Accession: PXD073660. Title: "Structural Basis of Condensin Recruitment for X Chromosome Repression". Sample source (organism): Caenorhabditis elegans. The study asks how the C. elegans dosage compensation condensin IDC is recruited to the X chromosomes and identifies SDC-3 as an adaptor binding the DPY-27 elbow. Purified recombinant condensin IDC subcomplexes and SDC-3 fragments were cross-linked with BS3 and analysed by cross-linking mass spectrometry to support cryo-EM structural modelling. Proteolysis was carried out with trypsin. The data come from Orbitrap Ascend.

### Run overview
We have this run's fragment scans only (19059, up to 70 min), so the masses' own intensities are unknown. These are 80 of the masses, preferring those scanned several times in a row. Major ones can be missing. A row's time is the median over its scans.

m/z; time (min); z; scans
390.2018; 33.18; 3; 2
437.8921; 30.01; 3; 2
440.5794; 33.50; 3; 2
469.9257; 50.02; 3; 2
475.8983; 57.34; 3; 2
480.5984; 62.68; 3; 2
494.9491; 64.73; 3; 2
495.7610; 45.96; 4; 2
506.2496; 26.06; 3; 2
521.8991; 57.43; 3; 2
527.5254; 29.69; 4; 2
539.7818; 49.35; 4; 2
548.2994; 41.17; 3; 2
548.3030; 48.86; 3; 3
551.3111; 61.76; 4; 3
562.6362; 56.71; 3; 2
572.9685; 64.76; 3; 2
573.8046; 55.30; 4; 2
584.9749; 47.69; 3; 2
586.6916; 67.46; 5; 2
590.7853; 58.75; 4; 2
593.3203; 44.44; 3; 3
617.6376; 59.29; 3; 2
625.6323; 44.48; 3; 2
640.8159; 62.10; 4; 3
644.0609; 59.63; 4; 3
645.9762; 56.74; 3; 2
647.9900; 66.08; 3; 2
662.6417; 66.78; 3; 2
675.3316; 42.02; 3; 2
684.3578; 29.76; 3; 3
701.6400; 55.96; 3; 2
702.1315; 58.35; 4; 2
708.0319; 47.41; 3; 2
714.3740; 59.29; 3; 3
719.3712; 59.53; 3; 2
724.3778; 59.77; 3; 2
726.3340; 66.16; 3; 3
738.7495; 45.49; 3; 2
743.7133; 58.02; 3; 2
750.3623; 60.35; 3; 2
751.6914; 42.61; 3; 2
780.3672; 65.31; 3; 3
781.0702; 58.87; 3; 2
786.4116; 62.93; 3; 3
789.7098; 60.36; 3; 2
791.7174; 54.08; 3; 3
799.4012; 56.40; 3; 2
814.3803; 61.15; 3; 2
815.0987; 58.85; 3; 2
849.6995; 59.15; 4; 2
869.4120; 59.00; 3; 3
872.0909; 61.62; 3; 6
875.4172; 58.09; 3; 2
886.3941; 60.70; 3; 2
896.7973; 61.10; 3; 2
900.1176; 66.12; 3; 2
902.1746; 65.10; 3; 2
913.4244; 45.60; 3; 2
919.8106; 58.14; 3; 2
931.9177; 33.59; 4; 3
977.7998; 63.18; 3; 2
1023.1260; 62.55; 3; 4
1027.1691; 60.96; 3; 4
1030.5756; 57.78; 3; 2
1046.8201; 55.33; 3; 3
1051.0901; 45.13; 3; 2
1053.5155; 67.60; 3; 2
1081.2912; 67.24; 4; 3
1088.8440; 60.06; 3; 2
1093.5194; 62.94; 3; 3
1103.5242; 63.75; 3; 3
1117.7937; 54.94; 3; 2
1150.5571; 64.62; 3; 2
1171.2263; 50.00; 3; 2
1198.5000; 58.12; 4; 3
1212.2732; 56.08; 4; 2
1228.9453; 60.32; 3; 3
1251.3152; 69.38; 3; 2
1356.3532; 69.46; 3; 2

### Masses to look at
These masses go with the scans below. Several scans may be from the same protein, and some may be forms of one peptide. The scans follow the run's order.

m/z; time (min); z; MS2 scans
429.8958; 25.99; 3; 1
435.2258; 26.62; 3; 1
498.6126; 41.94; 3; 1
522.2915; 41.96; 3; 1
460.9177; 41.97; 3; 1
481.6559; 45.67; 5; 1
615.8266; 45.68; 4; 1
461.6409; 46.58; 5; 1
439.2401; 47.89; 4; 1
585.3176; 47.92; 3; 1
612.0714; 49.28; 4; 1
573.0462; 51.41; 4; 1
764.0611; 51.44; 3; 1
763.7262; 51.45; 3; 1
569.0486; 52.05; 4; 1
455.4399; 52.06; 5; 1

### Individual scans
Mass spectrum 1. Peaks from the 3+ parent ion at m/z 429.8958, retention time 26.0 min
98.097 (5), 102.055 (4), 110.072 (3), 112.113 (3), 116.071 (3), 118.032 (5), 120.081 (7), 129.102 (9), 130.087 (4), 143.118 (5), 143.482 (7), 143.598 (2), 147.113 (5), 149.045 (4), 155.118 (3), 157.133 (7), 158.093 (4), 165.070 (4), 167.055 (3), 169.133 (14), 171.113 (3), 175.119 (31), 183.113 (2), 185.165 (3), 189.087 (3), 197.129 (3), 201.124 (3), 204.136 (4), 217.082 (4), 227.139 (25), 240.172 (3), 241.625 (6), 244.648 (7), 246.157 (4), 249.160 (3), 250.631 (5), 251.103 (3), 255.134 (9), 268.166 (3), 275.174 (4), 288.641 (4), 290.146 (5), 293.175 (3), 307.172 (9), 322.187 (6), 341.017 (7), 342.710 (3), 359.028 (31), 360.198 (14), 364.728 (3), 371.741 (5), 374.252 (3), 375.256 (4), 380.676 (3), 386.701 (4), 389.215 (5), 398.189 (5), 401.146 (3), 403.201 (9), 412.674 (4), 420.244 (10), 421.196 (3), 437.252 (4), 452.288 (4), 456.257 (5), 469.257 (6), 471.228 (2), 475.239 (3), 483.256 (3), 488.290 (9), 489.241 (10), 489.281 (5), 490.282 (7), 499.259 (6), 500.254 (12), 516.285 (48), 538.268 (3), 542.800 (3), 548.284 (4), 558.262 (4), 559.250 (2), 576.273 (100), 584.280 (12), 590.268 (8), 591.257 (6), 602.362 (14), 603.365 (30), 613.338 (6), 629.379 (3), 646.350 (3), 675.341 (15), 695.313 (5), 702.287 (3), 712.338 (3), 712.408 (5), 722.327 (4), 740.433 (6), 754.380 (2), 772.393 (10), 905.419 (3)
Possible identities: {"[Delta:H(2)C(2)]-KTM[Oxidation]IPVSENAR": "70%"}
What each peak is:
| m/z | ion |
|---|---|
| 102.055 | imm. E |
| 155.118 | b1 |
| 158.093 | y1-NH3 |
| 175.119 | y1 |
| 246.157 | y2 |
| 288.641 | y5^2 |
| 307.172 | b5^2 |
| 360.198 | y3 |
| 386.701 | y7^2 |
| 403.201 | b3 |
| 452.288 | b4-CH4SO |
| 471.228 | y4-H2O |
| 488.290 | a4 |
| 489.241 | y4 |
| 499.259 | b4-NH3 |
| 516.285 | b4 |
| 548.284 | b10-H2O^2 |
| 558.262 | y5-H2O |
| 559.250 | y5-NH3 |
| 576.273 | y5 |
| 613.338 | b5 |
| 675.341 | y6 |
| 712.408 | b6 |
| 754.380 | y7-H2O |
| 772.393 | y7 |

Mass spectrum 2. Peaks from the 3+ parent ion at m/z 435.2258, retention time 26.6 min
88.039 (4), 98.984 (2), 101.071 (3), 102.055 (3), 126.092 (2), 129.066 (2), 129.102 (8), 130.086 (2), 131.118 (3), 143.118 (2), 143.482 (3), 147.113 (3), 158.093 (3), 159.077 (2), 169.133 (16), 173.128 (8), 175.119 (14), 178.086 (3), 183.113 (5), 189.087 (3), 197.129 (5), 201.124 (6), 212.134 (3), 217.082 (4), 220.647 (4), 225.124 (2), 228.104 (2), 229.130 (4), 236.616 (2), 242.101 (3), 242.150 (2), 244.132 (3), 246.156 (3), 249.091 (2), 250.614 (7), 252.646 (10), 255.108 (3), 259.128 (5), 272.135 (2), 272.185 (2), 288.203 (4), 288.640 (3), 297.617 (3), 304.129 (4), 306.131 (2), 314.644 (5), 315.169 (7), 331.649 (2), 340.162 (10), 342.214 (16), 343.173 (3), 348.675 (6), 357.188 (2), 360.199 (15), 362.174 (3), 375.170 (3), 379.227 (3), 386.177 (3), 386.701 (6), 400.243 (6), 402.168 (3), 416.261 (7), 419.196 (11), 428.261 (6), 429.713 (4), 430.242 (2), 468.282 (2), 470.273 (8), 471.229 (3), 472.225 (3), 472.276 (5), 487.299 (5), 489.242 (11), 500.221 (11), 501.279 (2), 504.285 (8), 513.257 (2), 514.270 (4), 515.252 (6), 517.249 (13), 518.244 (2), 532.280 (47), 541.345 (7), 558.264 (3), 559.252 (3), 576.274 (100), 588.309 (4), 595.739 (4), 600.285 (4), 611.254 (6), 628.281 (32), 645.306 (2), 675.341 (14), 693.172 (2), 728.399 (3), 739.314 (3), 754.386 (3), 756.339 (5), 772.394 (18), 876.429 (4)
Possible identities: {"[Acetyl]-KTM[Oxidation]IPVSENAR": "50%"}
What each peak is:
| m/z | ion |
|---|---|
| 102.055 | imm. E |
| 143.118 | a1 |
| 158.093 | y1-NH3 |
| 169.133 | int. PV-CO |
| 175.119 | y1 |
| 189.087 | int. SE-CO |
| 197.129 | int. PV |
| 217.082 | int. SE |
| 229.130 | y2-NH3 |
| 246.156 | y2 |
| 249.091 | int. TM[Oxidation] |
| 288.640 | y5^2 |
| 315.169 | b5^2 |
| 343.173 | y3-NH3 |
| 360.199 | y3 |
| 362.174 | int. TM[Oxidation]I |
| 386.701 | y7^2 |
| 402.168 | b3-NH3 |
| 419.196 | b3 |
| 468.282 | b4-CH4SO |
| 471.229 | y4-H2O |
| 489.242 | y4 |
| 504.285 | a4 |
| 514.270 | b4-H2O |
| 515.252 | b4-NH3 |
| 532.280 | b4 |
| 558.264 | y5-H2O |
| 559.252 | y5-NH3 |
| 576.274 | y5 |
| 675.341 | y6 |
| 728.399 | b6 |
| 754.386 | y7-H2O |
| 772.394 | y7 |

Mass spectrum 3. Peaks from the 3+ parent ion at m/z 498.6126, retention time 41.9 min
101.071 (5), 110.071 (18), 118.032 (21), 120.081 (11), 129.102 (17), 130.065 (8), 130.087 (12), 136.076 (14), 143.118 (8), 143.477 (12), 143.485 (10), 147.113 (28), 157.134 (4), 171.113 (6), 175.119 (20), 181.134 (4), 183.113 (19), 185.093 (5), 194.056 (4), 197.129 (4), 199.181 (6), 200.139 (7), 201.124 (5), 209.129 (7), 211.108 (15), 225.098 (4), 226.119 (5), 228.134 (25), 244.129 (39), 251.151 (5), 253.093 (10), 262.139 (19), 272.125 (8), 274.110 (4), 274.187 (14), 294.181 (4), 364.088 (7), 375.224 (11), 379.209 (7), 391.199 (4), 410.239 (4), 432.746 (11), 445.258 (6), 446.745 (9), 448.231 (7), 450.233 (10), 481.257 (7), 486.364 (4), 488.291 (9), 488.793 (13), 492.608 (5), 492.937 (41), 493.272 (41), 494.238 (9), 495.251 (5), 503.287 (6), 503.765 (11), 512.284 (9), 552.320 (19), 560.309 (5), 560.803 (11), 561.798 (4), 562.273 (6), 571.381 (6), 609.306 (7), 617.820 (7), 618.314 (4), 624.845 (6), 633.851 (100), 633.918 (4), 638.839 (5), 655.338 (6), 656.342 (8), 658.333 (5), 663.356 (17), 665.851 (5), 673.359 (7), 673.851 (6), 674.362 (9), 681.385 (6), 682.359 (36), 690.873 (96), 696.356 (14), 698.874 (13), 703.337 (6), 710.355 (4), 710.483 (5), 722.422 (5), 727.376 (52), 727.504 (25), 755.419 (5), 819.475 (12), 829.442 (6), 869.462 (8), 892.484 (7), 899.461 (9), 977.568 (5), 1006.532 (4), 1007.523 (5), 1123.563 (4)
Possible identities: {"LNYQRPPLHIDK": "99%"}
What each peak is:
| m/z | ion |
|---|---|
| 101.071 | imm. Q |
| 110.071 | imm. H |
| 129.102 | y1-H2O |
| 130.087 | y1-NH3 |
| 136.076 | imm. Y |
| 147.113 | y1 |
| 200.139 | a2 |
| 211.108 | b2-NH3 |
| 228.134 | b2 |
| 244.129 | y2-H2O |
| 251.151 | int. LH |
| 262.139 | y2 |
| 375.224 | y3 |
| 391.199 | b3 |
| 410.239 | y7^2 |
| 445.258 | int. PPLH |
| 448.231 | int. YQR |
| 488.291 | y8^2 |
| 492.608 | precursor-H2O^3 |
| 492.937 | precursor-NH3^3 |
| 493.272 | precursor-NH3^3 M+1 |
| 512.284 | y4 |
| 552.320 | y9^2 |
| 560.309 | b9^2 |
| 562.273 | int. NYQR |
| 624.845 | y10-H2O^2 |
| 633.851 | y10^2 |
| 658.333 | b5-NH3 |
| 665.851 | b11-NH3^2 |
| 674.362 | b11^2 |
| 682.359 | y11-NH3^2 |
| 690.873 | y11^2 |
| 722.422 | y6 |
| 819.475 | y7 |
| 869.462 | b7 |

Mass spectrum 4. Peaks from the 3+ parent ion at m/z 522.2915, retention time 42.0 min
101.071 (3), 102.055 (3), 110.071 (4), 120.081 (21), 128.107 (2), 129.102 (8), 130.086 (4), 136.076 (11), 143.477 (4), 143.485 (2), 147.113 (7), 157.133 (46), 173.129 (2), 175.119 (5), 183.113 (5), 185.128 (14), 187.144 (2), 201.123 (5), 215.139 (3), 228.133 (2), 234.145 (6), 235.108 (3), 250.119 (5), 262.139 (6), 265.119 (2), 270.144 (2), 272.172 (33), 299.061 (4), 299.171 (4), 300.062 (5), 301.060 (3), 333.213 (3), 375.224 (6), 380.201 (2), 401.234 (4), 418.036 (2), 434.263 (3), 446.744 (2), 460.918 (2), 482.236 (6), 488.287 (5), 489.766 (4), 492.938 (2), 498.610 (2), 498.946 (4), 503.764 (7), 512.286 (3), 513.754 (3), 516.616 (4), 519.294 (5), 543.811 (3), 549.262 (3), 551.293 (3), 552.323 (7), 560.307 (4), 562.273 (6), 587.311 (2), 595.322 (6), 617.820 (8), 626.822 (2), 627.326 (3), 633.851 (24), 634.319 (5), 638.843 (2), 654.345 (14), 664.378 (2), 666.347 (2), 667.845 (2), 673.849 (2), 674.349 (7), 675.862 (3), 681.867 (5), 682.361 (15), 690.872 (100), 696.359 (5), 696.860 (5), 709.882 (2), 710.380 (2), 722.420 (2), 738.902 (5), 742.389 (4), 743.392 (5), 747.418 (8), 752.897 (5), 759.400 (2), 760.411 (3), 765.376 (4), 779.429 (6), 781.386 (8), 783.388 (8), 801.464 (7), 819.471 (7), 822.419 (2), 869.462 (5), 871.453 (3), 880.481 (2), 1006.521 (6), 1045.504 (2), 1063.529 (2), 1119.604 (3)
Compared with scan 3, this peptide measures about 71.04 Da heavier. Shared peaks include scan 3's y3, y4, y6, y7, y8^2, y9^2, y10^2 and y11^2. Moved by the same mass, divided by the ion's charge: that scan's b2 to 299.171 (b3 here), b11^2 to 709.882 (b12^2 here).
Possible identities: {"ALNYQRPPLHIDK": "99%"}
What each peak is:
| m/z | ion |
|---|---|
| 101.071 | imm. Q |
| 110.071 | imm. H |
| 129.102 | y1-H2O |
| 130.086 | y1-NH3 |
| 136.076 | imm. Y |
| 147.113 | y1 |
| 157.133 | a2 |
| 185.128 | b2 |
| 228.133 | int. LN |
| 262.139 | y2 |
| 299.171 | b3 |
| 375.224 | y3 |
| 401.234 | y7-H2O^2 |
| 460.918 | y11^3 |
| 488.287 | y8^2 |
| 498.610 | y12^3 |
| 512.286 | y4 |
| 516.616 | precursor-NH3^3 |
| 543.811 | y9-NH3^2 |
| 552.323 | y9^2 |
| 562.273 | int. NYQR |
| 587.311 | b10-NH3^2 |
| 633.851 | y10^2 |
| 681.867 | y11-H2O^2 |
| 682.361 | y11-NH3^2 |
| 690.872 | y11^2 |
| 709.882 | b12^2 |
| 710.380 | b12^2 M+1 |
| 722.420 | y6 |
| 738.902 | y12-NH3^2 |
| 747.418 | y12^2 |
| 801.464 | y7-H2O |
| 819.471 | y7 |

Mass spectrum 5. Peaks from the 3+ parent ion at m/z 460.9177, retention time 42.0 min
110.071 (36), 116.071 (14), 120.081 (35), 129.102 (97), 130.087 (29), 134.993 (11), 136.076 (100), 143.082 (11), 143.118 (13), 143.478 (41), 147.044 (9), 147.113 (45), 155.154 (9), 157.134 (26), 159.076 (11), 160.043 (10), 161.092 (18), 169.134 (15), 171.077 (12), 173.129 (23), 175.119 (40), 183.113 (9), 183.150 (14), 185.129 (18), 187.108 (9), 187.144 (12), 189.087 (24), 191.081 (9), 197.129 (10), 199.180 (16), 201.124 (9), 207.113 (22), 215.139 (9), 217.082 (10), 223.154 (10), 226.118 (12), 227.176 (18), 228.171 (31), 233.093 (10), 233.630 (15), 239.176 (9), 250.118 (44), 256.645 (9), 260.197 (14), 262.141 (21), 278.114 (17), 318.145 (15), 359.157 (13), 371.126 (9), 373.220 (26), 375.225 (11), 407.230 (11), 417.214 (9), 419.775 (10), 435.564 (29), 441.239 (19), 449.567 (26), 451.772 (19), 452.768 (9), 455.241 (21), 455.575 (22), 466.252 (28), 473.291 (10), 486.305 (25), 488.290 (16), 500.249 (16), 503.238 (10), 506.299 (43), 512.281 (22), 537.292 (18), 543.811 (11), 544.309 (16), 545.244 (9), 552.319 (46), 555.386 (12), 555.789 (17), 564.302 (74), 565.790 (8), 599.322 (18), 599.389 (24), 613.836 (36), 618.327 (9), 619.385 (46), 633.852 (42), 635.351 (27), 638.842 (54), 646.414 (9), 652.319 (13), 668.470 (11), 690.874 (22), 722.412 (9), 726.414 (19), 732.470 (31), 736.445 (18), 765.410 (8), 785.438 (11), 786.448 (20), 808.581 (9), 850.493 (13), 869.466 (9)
Against scan 3, the neutral mass is about 113.08 Da lighter. The peaks in common include that scan's y1, y2, y3, y4, y6, y8^2, y9^2 and y10^2. Moved by the same mass: scan 3's b3 to 278.114 (b2 here).
Possible identities: {"NYQRPPLHIDK": "99%"}
What each peak is:
| m/z | ion |
|---|---|
| 110.071 | imm. H |
| 129.102 | y1-H2O |
| 130.087 | y1-NH3 |
| 136.076 | imm. Y |
| 147.113 | y1 |
| 250.118 | a2 |
| 256.645 | y4^2 |
| 262.141 | y2 |
| 278.114 | b2 |
| 375.225 | y3 |
| 455.241 | precursor-NH3^3 |
| 455.575 | precursor-NH3^3 M+1 |
| 488.290 | y8^2 |
| 512.281 | y4 |
| 543.811 | y9-NH3^2 |
| 545.244 | b4-NH3 |
| 552.319 | y9^2 |
| 633.852 | y10^2 |
| 690.874 | precursor^2 |
| 722.412 | y6 |
| 869.466 | b7 |

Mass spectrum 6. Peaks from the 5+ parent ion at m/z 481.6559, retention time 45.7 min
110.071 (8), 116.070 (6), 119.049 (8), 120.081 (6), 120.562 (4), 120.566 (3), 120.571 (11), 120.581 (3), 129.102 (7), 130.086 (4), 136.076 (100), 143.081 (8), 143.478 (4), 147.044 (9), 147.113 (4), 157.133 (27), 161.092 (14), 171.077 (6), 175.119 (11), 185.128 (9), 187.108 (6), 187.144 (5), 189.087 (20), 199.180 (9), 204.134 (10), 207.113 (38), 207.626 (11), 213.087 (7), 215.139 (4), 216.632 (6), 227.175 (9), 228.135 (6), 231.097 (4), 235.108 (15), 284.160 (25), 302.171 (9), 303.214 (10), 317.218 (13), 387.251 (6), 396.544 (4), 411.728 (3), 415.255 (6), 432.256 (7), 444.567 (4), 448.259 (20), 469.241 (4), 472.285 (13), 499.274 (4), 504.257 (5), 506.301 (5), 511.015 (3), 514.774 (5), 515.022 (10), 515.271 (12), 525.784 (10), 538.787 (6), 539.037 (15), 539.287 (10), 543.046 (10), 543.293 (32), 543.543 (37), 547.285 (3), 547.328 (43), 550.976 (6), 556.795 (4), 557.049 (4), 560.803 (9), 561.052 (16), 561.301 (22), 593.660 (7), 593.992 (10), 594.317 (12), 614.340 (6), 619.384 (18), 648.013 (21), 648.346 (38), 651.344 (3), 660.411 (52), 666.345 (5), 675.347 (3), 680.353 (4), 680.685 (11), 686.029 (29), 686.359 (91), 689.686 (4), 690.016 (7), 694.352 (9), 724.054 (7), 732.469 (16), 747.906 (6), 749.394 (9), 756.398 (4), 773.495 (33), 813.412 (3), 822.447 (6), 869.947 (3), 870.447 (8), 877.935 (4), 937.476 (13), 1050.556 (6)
Possible identities: {"YALNYQRPPLHIDKFDEKR picked at isotope +1": "60%", "YALN[Deamidated]YQRPPLHIDKFDEKR": "20%", "YALNYQ[Deamidated]RPPLHIDKFDEKR": "10%"}
What each peak is (top candidate):
| m/z | ion |
|---|---|
| 110.071 | imm. H |
| 120.081 | imm. F |
| 136.076 | imm. Y |
| 175.119 | y1 |
| 207.113 | a2 |
| 207.626 | y3-H2O^2 |
| 216.632 | y3^2 |
| 235.108 | b2 |
| 303.214 | y2 |
| 396.544 | y9^3 |
| 411.728 | y6^2 |
| 432.256 | y3 |
| 469.241 | y7^2 |
| 525.784 | y8^2 |
| 547.285 | y4 |
| 550.976 | y13^3 |
| 593.660 | y14^3 |
| 593.992 | y14^3 M+1 |
| 594.317 | y9^2 |
| 648.013 | y15^3 |
| 648.346 | y15^3 M+1 |
| 686.029 | y16^3 |
| 686.359 | y16^3 M+1 |
| 694.352 | y5 |
| 747.906 | y12^2 |
| 822.447 | y6 |
| 937.476 | y7 |
| 1050.556 | y8 |

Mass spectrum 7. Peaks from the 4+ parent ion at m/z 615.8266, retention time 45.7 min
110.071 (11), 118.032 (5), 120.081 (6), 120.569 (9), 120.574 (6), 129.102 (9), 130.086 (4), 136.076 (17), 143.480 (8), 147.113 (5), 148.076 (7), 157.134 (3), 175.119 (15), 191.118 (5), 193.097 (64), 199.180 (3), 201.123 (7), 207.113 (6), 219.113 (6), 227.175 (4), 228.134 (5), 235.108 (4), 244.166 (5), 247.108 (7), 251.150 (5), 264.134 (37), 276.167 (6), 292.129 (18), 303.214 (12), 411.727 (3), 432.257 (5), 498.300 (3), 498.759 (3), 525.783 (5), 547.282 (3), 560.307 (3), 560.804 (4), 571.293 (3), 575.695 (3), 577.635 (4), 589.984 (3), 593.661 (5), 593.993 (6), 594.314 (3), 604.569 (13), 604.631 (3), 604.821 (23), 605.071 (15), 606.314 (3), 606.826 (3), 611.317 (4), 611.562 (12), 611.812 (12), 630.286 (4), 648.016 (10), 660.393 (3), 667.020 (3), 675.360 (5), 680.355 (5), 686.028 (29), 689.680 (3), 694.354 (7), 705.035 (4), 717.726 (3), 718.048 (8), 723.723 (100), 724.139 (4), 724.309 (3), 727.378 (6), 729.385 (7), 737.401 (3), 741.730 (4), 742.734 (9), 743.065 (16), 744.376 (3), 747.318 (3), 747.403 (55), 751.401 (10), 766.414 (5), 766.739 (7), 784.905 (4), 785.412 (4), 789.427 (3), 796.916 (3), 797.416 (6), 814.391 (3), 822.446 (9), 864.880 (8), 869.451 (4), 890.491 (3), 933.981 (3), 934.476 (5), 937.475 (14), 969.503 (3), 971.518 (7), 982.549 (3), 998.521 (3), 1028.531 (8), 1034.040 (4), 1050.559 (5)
Possible identities: unassigned

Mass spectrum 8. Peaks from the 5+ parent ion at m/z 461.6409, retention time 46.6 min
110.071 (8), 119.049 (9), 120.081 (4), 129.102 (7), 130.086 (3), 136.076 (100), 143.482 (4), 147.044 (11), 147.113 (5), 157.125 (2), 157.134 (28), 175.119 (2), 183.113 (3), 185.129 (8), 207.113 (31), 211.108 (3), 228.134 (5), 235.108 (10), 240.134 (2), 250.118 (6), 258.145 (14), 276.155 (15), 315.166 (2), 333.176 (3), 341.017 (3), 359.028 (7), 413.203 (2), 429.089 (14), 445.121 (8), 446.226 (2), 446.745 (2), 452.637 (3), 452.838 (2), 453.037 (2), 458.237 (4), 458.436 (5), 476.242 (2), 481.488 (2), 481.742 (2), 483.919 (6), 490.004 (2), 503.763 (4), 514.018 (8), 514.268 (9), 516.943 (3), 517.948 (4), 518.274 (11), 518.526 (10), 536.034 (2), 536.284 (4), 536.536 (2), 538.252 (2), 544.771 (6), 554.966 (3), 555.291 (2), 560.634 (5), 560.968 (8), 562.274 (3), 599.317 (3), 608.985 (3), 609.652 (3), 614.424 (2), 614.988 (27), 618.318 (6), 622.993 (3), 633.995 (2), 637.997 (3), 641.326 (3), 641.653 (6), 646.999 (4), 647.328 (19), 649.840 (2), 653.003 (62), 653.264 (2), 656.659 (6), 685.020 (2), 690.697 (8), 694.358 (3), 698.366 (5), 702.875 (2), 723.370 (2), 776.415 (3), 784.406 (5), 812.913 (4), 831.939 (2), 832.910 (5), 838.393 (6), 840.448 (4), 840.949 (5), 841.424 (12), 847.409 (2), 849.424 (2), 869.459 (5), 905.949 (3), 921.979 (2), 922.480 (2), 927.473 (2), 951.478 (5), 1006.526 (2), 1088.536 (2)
Possible identities: {"YALNYQRPPLHIDK[Carbamidomethyl]FDEK": "85%"}
What each peak is:
| m/z | ion |
|---|---|
| 110.071 | imm. H |
| 120.081 | imm. F |
| 129.102 | y1-H2O |
| 130.086 | y1-NH3 |
| 136.076 | imm. Y |
| 147.113 | y1 |
| 157.134 | int. AL-CO |
| 185.129 | int. AL |
| 207.113 | a2 |
| 228.134 | int. LN |
| 235.108 | b2 |
| 258.145 | y2-H2O |
| 276.155 | y2 |
| 446.226 | b7-H2O^2 |
| 458.237 | precursor-NH3^5 |
| 458.436 | precursor-NH3^5 M+1 |
| 476.242 | y7^2 |
| 503.763 | b8^2 |
| 517.948 | y12^3 |
| 538.252 | y4 |
| 544.771 | y8^2 |
| 560.634 | y13^3 |
| 560.968 | y13^3 M+1 |
| 562.274 | int. NYQR |
| 614.988 | y14^3 |
| 641.326 | y10-NH3^2 |
| 649.840 | y10^2 |
| 653.003 | y15^3 |
| 690.697 | y16^3 |
| 698.366 | y11^2 |
| 723.370 | y5 |
| 776.415 | y12^2 |
| 831.939 | y13-NH3^2 |
| 838.393 | y6 |
| 840.448 | y13^2 |
| 840.949 | y13^2 M+1 |
| 921.979 | y14^2 |
| 922.480 | y14^2 M+1 |
| 951.478 | y7 |
| 1088.536 | y8 |

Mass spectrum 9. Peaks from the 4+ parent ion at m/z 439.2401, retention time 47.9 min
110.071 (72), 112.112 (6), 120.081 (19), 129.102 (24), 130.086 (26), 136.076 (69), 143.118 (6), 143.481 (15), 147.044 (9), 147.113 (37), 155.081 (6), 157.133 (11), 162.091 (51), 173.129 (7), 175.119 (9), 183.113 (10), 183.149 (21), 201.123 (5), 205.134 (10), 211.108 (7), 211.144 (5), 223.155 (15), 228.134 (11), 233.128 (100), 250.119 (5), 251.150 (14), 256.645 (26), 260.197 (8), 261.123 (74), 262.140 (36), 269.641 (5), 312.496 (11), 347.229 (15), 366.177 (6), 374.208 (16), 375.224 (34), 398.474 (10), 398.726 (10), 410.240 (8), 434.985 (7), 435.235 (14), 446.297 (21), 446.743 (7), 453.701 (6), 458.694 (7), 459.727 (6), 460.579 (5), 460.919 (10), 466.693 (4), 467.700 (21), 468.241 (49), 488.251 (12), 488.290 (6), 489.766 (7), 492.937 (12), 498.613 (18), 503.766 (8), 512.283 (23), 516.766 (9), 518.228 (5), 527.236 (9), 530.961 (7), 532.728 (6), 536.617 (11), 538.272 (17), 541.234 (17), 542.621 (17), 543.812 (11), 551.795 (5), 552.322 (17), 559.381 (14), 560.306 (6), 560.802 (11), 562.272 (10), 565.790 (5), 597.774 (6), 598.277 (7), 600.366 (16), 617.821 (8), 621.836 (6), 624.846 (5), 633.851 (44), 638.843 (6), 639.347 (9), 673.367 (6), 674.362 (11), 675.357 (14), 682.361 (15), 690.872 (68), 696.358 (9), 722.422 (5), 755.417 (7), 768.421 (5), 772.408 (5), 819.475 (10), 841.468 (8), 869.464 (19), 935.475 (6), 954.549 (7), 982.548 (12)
Compared with scan 4, the neutral mass is about 189.08 Da heavier. Recurring here: scan 4's y6, y7, y8^2, y9^2, y10^2, y11^2, y11^3 and y12^3. Shifted by that mass: that scan's b2 to 374.208 (b3 here), b3 to 488.251 (b4 here).
Possible identities: {"[Delta:H(2)C(2)]-YALNYQRPPLHIDK": "70%"}
What each peak is:
| m/z | ion |
|---|---|
| 110.071 | imm. H |
| 129.102 | y1-H2O |
| 130.086 | y1-NH3 |
| 136.076 | imm. Y |
| 147.113 | y1 |
| 162.091 | a1 |
| 183.149 | int. PL-CO |
| 211.144 | int. PL |
| 223.155 | int. LH-CO |
| 228.134 | int. LN |
| 233.128 | a2 |
| 251.150 | int. LH |
| 256.645 | y4^2 |
| 261.123 | b2 |
| 262.140 | y2 |
| 366.177 | int. HID |
| 374.208 | b3 |
| 375.224 | y3 |
| 410.240 | y7^2 |
| 434.985 | precursor-NH3^4 |
| 435.235 | precursor-NH3^4 M+1 |
| 459.727 | b7-NH3^2 |
| 460.579 | b11^3 |
| 460.919 | y11^3 |
| 468.241 | b7^2 |
| 488.251 | b4 |
| 488.290 | y8^2 |
| 498.613 | y12^3 |
| 512.283 | y4 |
| 516.766 | b8^2 |
| 536.617 | b13^3 |
| 543.812 | y9-NH3^2 |
| 552.322 | y9^2 |
| 562.272 | int. NYQR |
| 621.836 | b10^2 |
| 624.846 | y10-H2O^2 |
| 633.851 | y10^2 |
| 673.367 | int. PPLHID |
| 682.361 | y11-NH3^2 |
| 690.872 | y11^2 |
| 722.422 | y6 |
| 819.475 | y7 |
| 935.475 | b7 |

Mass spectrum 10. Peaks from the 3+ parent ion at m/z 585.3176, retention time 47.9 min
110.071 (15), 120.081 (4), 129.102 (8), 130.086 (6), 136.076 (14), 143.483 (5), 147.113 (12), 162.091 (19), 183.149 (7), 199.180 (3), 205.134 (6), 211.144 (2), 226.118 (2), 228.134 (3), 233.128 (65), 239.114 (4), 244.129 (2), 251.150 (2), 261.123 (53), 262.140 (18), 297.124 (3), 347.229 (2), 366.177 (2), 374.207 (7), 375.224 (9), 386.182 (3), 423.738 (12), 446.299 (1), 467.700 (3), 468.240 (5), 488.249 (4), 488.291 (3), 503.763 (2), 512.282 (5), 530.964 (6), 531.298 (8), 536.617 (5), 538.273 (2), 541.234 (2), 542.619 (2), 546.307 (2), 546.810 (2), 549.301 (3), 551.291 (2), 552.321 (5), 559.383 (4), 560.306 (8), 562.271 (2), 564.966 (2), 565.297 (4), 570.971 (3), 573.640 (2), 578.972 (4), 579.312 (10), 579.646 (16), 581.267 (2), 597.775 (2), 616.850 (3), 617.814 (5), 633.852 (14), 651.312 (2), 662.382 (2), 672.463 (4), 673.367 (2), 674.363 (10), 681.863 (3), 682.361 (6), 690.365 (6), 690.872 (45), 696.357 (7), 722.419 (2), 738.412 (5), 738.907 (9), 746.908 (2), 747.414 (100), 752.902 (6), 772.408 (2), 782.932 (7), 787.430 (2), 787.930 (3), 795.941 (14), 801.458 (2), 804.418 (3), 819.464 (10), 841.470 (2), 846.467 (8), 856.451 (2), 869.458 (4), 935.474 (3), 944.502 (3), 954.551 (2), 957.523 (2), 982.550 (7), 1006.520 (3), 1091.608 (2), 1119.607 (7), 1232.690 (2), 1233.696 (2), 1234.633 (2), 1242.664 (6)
Relative to scan 4, this peptide measures about 189.08 Da heavier. Shared peaks include scan 4's y3, y4, y6, y8^2, y9^2, y10^2, y11^2 and y12^2. Shifted by that mass, divided by the ion's charge: that scan's b2 to 374.207 (b3 here), b3 to 488.249 (b4 here), b12^2 to 804.418 (b13^2 here).
Possible identities: {"[Delta:H(2)C(2)]-YALNYQRPPLHIDK": "75%"}
What each peak is:
| m/z | ion |
|---|---|
| 110.071 | imm. H |
| 129.102 | y1-H2O |
| 130.086 | y1-NH3 |
| 136.076 | imm. Y |
| 147.113 | y1 |
| 162.091 | a1 |
| 183.149 | int. PL-CO |
| 211.144 | int. PL |
| 228.134 | int. LN |
| 233.128 | a2 |
| 244.129 | y2-H2O |
| 251.150 | int. LH |
| 261.123 | b2 |
| 262.140 | y2 |
| 366.177 | int. HID |
| 374.207 | b3 |
| 375.224 | y3 |
| 468.240 | b7^2 |
| 488.249 | b4 |
| 488.291 | y8^2 |
| 512.282 | y4 |
| 552.321 | y9^2 |
| 562.271 | int. NYQR |
| 565.297 | b9^2 |
| 579.312 | precursor-H2O^3 |
| 579.646 | precursor-NH3^3 |
| 633.852 | y10^2 |
| 651.312 | b5 |
| 673.367 | int. PPLHID |
| 682.361 | y11-NH3^2 |
| 690.365 | b11^2 |
| 690.872 | y11^2 |
| 722.419 | y6 |
| 738.412 | y12-H2O^2 |
| 738.907 | y12-NH3^2 |
| 746.908 | b12^2 |
| 747.414 | y12^2 |
| 782.932 | y13^2 |
| 801.458 | y7-H2O |
| 804.418 | b13^2 |
| 935.474 | b7 |
| 1242.664 | b10 |

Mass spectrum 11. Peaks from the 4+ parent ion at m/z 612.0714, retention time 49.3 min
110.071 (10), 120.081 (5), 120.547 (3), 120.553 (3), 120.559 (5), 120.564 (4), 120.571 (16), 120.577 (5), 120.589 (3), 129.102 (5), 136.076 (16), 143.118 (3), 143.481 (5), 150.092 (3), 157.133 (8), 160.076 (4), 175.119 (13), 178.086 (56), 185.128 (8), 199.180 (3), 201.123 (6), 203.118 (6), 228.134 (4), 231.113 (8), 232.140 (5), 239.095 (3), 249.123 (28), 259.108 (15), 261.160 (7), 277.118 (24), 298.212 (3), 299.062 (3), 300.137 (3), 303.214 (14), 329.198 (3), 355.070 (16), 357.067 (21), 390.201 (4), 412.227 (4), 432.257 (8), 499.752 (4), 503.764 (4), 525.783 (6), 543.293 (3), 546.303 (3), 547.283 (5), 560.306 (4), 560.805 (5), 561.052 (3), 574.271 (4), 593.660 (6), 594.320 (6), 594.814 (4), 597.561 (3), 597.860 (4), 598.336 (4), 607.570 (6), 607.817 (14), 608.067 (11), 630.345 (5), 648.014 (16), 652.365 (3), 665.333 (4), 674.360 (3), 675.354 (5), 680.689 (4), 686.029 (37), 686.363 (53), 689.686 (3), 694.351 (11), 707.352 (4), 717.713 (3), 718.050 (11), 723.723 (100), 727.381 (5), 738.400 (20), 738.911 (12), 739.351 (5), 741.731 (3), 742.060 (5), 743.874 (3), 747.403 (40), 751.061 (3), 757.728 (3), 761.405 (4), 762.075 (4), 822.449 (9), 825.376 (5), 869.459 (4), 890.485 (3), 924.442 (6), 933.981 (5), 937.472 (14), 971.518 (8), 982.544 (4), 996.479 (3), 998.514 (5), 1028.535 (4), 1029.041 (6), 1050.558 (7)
Possible identities: {"[Acetyl]-YALNYQRPPLHIDKFDEKR": "85%"}
What each peak is:
| m/z | ion |
|---|---|
| 110.071 | imm. H |
| 120.081 | imm. F |
| 136.076 | imm. Y |
| 157.133 | int. AL-CO |
| 175.119 | y1 |
| 178.086 | a1 |
| 185.128 | int. AL |
| 228.134 | int. LN |
| 249.123 | a2 |
| 259.108 | b2-H2O |
| 277.118 | b2 |
| 303.214 | y2 |
| 390.201 | b3 |
| 432.257 | y3 |
| 525.783 | y8^2 |
| 547.283 | y4 |
| 560.805 | y18^4 |
| 561.052 | y18^4 M+1 |
| 593.660 | y14^3 |
| 607.570 | precursor-H2O^4 |
| 607.817 | precursor-NH3^4 |
| 608.067 | precursor-NH3^4 M+1 |
| 648.014 | y15^3 |
| 686.029 | y16^3 |
| 686.363 | y16^3 M+1 |
| 694.351 | y5 |
| 723.723 | y17^3 |
| 747.403 | y18^3 |
| 757.728 | b18^3 |
| 822.449 | y6 |
| 937.472 | y7 |
| 971.518 | y15^2 |
| 998.514 | b16-H2O^2 |
| 1028.535 | y16^2 |
| 1029.041 | y16^2 M+1 |
| 1050.558 | y8 |

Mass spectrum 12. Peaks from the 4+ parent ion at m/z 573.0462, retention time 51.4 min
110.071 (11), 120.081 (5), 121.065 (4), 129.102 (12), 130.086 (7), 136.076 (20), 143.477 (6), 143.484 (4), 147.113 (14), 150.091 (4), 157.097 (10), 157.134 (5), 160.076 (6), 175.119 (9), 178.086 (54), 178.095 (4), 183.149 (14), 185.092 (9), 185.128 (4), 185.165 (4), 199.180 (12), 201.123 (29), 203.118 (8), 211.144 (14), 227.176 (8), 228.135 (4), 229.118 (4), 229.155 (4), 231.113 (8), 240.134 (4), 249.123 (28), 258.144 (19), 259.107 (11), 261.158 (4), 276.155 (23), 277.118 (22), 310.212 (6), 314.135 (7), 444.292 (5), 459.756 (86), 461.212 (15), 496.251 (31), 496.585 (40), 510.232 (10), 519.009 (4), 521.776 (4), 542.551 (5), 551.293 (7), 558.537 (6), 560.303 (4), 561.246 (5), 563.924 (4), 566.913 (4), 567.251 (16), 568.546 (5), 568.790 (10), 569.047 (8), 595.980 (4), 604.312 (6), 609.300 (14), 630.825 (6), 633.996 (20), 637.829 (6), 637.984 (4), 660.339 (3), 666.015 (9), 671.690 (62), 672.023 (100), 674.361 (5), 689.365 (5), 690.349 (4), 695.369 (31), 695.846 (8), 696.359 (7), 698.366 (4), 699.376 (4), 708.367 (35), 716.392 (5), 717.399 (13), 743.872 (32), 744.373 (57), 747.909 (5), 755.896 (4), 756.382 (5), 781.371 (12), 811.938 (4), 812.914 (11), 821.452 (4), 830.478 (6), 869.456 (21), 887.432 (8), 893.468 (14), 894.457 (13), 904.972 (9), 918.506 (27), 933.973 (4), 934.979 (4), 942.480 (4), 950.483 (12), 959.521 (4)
Relative to scan 11, this peptide measures about 156.10 Da lighter. Recurring here: scan 11's b2. Shifted by that mass, divided by the ion's charge: scan 11's y2 to 147.113 (y1 here), y3 to 276.155 (y2 here), y7 to 781.371 (y6 here), y8 to 894.457 (y7 here), y15^2 to 893.468 (y14^2 here).
Possible identities: {"[Acetyl]-YALNYQRPPLHIDKFDEK": "75%"}
What each peak is:
| m/z | ion |
|---|---|
| 110.071 | imm. H |
| 120.081 | imm. F |
| 129.102 | y1-H2O |
| 130.086 | y1-NH3 |
| 136.076 | imm. Y |
| 147.113 | y1 |
| 178.086 | a1 |
| 249.123 | a2 |
| 258.144 | y2-H2O |
| 259.107 | b2-H2O |
| 276.155 | y2 |
| 277.118 | b2 |
| 521.776 | y17^4 |
| 568.546 | precursor-H2O^4 |
| 568.790 | precursor-NH3^4 |
| 595.980 | y14^3 |
| 633.996 | y15^3 |
| 671.690 | y16^3 |
| 672.023 | y16^3 M+1 |
| 695.369 | y17^3 |
| 698.366 | b11^2 |
| 747.909 | y12^2 |
| 781.371 | y6 |
| 811.938 | y13^2 |
| 893.468 | y14^2 |
| 894.457 | y7 |
| 950.483 | y15^2 |

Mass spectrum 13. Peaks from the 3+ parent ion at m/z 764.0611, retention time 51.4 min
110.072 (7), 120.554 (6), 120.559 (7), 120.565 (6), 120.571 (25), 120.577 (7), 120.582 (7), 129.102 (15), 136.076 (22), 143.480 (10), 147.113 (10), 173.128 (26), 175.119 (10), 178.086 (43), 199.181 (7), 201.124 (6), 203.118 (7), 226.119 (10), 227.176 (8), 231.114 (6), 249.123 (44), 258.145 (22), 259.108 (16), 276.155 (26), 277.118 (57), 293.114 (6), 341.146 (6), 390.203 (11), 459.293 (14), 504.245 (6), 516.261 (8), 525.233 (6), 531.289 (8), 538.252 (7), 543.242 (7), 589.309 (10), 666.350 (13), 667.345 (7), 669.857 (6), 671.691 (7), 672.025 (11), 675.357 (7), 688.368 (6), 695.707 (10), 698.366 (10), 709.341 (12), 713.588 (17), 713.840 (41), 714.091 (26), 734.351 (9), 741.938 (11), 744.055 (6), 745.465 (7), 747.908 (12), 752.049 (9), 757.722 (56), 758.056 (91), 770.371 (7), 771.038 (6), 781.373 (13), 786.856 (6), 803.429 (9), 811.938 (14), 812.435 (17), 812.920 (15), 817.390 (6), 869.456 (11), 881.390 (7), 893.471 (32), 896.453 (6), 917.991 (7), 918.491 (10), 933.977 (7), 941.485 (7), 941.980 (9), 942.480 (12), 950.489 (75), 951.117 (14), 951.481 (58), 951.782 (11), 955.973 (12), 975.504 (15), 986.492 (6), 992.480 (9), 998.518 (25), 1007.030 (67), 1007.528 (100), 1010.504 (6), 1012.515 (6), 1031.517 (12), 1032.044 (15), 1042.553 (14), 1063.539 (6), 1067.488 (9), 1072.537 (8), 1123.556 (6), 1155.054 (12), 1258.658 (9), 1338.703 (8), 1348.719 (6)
Against scan 8, the neutral mass is about 14.01 Da lighter. Shared peaks include scan 8's y1, y2 and y4.
Possible identities: {"[Carbamyl]-YALNYQRPPLHIDKFDEK": "80%"}
What each peak is:
| m/z | ion |
|---|---|
| 110.072 | imm. H |
| 129.102 | y1-H2O |
| 136.076 | imm. Y |
| 147.113 | y1 |
| 258.145 | y2-H2O |
| 276.155 | y2 |
| 516.261 | y8^2 |
| 538.252 | y4 |
| 666.350 | y5 |
| 669.857 | y11^2 |
| 671.691 | y16^3 |
| 672.025 | y16^3 M+1 |
| 747.908 | y12^2 |
| 758.056 | precursor-H2O^3 |
| 781.373 | y6 |
| 803.429 | y13-NH3^2 |
| 811.938 | y13^2 |
| 812.435 | y13^2 M+1 |
| 812.920 | b13^2 |
| 893.471 | y14^2 |
| 941.485 | b15-H2O^2 |
| 941.980 | b15-NH3^2 |
| 942.480 | b15-NH3^2 M+1 |
| 950.489 | b15^2 |
| 998.518 | y16-NH3^2 |
| 1007.030 | y16^2 |
| 1007.528 | y16^2 M+1 |
| 1031.517 | y8 |
| 1042.553 | y17^2 |
| 1063.539 | b17-H2O^2 |
| 1072.537 | b17^2 |
| 1338.703 | y11 |

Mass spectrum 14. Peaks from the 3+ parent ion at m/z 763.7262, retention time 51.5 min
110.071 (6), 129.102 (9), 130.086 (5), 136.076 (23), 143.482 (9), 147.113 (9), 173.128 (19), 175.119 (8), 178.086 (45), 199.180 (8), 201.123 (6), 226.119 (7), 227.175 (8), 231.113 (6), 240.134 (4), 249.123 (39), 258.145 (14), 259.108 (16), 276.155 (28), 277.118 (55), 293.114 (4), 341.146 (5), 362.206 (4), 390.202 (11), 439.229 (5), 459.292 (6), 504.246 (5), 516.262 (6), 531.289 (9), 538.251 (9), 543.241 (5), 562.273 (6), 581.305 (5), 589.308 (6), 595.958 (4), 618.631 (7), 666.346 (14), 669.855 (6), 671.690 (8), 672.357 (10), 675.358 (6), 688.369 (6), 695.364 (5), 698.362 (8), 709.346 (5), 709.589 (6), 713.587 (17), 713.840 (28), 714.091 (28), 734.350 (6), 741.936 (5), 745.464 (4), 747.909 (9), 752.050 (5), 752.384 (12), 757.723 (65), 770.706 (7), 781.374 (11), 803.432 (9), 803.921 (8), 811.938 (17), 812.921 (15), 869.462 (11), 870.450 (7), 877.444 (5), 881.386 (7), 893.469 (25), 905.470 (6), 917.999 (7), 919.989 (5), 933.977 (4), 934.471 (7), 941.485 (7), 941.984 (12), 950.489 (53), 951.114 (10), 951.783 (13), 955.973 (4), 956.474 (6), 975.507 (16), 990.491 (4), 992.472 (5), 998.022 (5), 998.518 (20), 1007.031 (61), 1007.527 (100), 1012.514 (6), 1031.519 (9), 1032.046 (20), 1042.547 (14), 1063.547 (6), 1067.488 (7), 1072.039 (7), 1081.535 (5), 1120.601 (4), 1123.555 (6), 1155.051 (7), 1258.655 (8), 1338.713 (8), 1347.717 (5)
Relative to scan 8, the neutral mass is about 15.01 Da lighter. Recurring here: scan 8's y1, y2 and y4.
Possible identities: {"[Acetyl]-YALNYQRPPLHIDKFDEK": "75%"}
What each peak is:
| m/z | ion |
|---|---|
| 110.071 | imm. H |
| 129.102 | y1-H2O |
| 130.086 | y1-NH3 |
| 136.076 | imm. Y |
| 147.113 | y1 |
| 178.086 | a1 |
| 249.123 | a2 |
| 258.145 | y2-H2O |
| 259.108 | b2-H2O |
| 276.155 | y2 |
| 277.118 | b2 |
| 362.206 | a3 |
| 390.202 | b3 |
| 504.246 | b4 |
| 516.262 | y8^2 |
| 538.251 | y4 |
| 562.273 | int. NYQR |
| 666.346 | y5 |
| 669.855 | y11^2 |
| 671.690 | y16^3 |
| 695.364 | y17^3 |
| 698.362 | b11^2 |
| 747.909 | y12^2 |
| 757.723 | precursor-H2O^3 |
| 781.374 | y6 |
| 811.938 | y13^2 |
| 893.469 | y14^2 |
| 941.485 | b15-NH3^2 |
| 941.984 | y15-NH3^2 |
| 950.489 | y15^2 |
| 998.022 | y16-H2O^2 |
| 1007.031 | y16^2 |
| 1007.527 | y16^2 M+1 |
| 1031.519 | y8 |
| 1042.547 | y17^2 |
| 1072.039 | b17^2 |
| 1258.655 | b10 |
| 1338.713 | y11 |

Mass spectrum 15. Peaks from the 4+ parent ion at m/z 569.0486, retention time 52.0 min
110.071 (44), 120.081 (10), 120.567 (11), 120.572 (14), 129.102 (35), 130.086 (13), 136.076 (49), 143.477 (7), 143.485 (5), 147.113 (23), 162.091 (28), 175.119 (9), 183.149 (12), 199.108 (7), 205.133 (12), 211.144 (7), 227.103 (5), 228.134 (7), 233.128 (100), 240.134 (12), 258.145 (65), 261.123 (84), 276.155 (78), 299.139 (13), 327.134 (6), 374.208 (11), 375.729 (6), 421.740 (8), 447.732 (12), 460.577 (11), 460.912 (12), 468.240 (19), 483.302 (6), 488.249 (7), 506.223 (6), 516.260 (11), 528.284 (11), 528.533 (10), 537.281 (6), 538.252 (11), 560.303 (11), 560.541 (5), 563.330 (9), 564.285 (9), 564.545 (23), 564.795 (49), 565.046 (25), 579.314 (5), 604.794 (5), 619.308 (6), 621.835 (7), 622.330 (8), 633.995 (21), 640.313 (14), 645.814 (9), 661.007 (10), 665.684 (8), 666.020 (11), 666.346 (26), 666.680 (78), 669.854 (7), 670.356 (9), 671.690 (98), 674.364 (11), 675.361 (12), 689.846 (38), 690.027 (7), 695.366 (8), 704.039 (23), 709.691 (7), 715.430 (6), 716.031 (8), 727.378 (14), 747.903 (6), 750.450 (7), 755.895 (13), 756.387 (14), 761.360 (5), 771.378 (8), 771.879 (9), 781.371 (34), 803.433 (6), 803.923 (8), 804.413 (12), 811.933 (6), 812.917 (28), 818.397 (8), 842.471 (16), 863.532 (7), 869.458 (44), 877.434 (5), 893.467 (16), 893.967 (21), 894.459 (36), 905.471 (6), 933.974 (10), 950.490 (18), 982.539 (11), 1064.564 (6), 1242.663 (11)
Relative to scan 8, this peptide measures about 31.00 Da lighter. Recurring here: that scan's y1, y2 and y4.
Possible identities: {"[Delta:H(2)C(2)]-YALNYQRPPLHIDKFDEK": "75%"}
What each peak is:
| m/z | ion |
|---|---|
| 110.071 | imm. H |
| 120.081 | imm. F |
| 129.102 | y1-H2O |
| 130.086 | y1-NH3 |
| 136.076 | imm. Y |
| 147.113 | y1 |
| 162.091 | a1 |
| 183.149 | int. PL-CO |
| 211.144 | int. PL |
| 228.134 | int. LN |
| 233.128 | a2 |
| 258.145 | y2-H2O |
| 261.123 | b2 |
| 276.155 | y2 |
| 374.208 | b3 |
| 447.732 | y7^2 |
| 460.577 | b11^3 |
| 460.912 | b11^3 M+1 |
| 468.240 | b7^2 |
| 488.249 | b4 |
| 506.223 | int. DKFD |
| 516.260 | y8^2 |
| 538.252 | y4 |
| 564.285 | y9-NH3^2 |
| 564.545 | precursor-H2O^4 |
| 564.795 | precursor-NH3^4 |
| 565.046 | precursor-NH3^4 M+1 |
| 579.314 | b14^3 |
| 621.835 | b10^2 |
| 633.995 | y15^3 |
| 666.346 | y5 |
| 666.680 | b16^3 |
| 669.854 | y11^2 |
| 670.356 | y11^2 M+1 |
| 671.690 | y16^3 |
| 695.366 | y17^3 |
| 709.691 | b17^3 |
| 747.903 | y12^2 |
| 761.360 | b6-H2O |
| 781.371 | y6 |
| 803.433 | y13-NH3^2 |
| 804.413 | b13^2 |
| 811.933 | y13^2 |
| 877.434 | y7-NH3 |
| 893.467 | y14^2 |
| 893.967 | y14^2 M+1 |
| 894.459 | y7 |
| 950.490 | y15^2 |
| 1242.663 | b10 |

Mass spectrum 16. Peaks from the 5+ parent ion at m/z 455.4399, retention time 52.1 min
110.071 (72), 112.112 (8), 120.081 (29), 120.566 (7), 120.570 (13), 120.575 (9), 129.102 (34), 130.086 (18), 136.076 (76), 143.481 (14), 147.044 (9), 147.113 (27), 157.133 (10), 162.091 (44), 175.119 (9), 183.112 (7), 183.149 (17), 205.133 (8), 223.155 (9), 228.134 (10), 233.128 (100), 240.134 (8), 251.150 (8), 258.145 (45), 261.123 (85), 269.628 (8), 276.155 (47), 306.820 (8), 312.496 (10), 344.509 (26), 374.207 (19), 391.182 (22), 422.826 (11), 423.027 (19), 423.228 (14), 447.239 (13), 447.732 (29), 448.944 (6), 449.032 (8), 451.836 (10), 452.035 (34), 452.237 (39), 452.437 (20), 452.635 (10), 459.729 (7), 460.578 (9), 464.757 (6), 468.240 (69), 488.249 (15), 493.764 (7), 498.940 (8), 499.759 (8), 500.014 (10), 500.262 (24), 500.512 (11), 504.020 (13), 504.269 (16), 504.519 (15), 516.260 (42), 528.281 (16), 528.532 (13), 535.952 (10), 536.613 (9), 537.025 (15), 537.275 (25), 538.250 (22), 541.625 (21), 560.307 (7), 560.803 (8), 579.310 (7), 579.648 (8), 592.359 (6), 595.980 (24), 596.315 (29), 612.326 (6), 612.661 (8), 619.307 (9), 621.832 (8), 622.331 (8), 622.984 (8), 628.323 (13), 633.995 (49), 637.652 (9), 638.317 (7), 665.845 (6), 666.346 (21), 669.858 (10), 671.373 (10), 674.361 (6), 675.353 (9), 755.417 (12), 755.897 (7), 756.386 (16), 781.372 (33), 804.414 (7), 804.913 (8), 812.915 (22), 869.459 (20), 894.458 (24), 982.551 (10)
Against scan 8, this peptide measures about 31.00 Da lighter. The peaks in common include that scan's y1, y2 and y4.
Possible identities: {"[Delta:H(2)C(2)]-YALNYQRPPLHIDKFDEK": "85%"}
What each peak is:
| m/z | ion |
|---|---|
| 110.071 | imm. H |
| 120.081 | imm. F |
| 129.102 | y1-H2O |
| 130.086 | y1-NH3 |
| 136.076 | imm. Y |
| 147.113 | y1 |
| 162.091 | a1 |
| 223.155 | int. LH-CO |
| 228.134 | int. LN |
| 233.128 | a2 |
| 251.150 | int. LH |
| 258.145 | y2-H2O |
| 261.123 | b2 |
| 269.628 | y4^2 |
| 276.155 | y2 |
| 344.509 | y8^3 |
| 374.207 | b3 |
| 391.182 | y3 |
| 447.732 | y7^2 |
| 451.836 | precursor-H2O^5 |
| 452.035 | precursor-NH3^5 |
| 452.237 | precursor-NH3^5 M+1 |
| 452.437 | precursor-NH3^5 M+2 |
| 452.635 | precursor-NH3^5 M+3 |
| 459.729 | b7-NH3^2 |
| 460.578 | b11^3 |
| 468.240 | b7^2 |
| 488.249 | b4 |
| 498.940 | y12^3 |
| 516.260 | y8^2 |
| 536.613 | b13^3 |
| 538.250 | y4 |
| 541.625 | y13^3 |
| 579.310 | b14^3 |
| 579.648 | b14^3 M+1 |
| 595.980 | y14^3 |
| 596.315 | y14^3 M+1 |
| 612.326 | y10-H2O^2 |
| 621.832 | b10^2 |
| 622.331 | b10^2 M+1 |
| 633.995 | y15^3 |
| 666.346 | y5 |
| 669.858 | y11^2 |
| 781.372 | y6 |
| 804.414 | b13^2 |
| 804.913 | b13^2 M+1 |
| 894.458 | y7 |

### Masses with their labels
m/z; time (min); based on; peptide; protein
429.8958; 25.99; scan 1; [Delta:H(2)C(2)]-KTM[Oxidation]IPVSENAR (uncertain); mix-1, if the peptide is right
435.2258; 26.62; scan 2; [Acetyl]-KTM[Oxidation]IPVSENAR (uncertain); mix-1, if the peptide is right
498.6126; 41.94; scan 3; LNYQRPPLHIDK; mix-1
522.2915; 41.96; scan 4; ALNYQRPPLHIDK; mix-1
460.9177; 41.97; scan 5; NYQRPPLHIDK; mix-1
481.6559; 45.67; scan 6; YALNYQRPPLHIDKFDEKR picked at isotope +1 (modification uncertain); mix-1
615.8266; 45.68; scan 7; unassigned; -
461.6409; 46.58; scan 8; YALNYQRPPLHIDK[Carbamidomethyl]FDEK; mix-1
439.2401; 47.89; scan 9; [Delta:H(2)C(2)]-YALNYQRPPLHIDK (uncertain); mix-1, if the peptide is right
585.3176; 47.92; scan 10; [Delta:H(2)C(2)]-YALNYQRPPLHIDK (uncertain); mix-1, if the peptide is right
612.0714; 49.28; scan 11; [Acetyl]-YALNYQRPPLHIDKFDEKR; mix-1
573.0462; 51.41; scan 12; [Acetyl]-YALNYQRPPLHIDKFDEK (uncertain); mix-1, if the peptide is right
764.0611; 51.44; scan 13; [Carbamyl]-YALNYQRPPLHIDKFDEK (uncertain); mix-1, if the peptide is right
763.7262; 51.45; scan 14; [Acetyl]-YALNYQRPPLHIDKFDEK (uncertain); mix-1, if the peptide is right
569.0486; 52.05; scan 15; [Delta:H(2)C(2)]-YALNYQRPPLHIDKFDEK (uncertain); mix-1, if the peptide is right
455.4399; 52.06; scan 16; [Delta:H(2)C(2)]-YALNYQRPPLHIDKFDEK; mix-1

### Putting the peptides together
- Scans 3, 4, 5, 6, 8, 11 and 16: 5 peptides of Mitotic chromosome and X-chromosome-associated protein mix-1 (mix-1, Q09591). These scans cover residues 507-525 of its 1244 residues. Scans 1, 2, 9, 10, 12, 13, 14 and 15 may belong here too.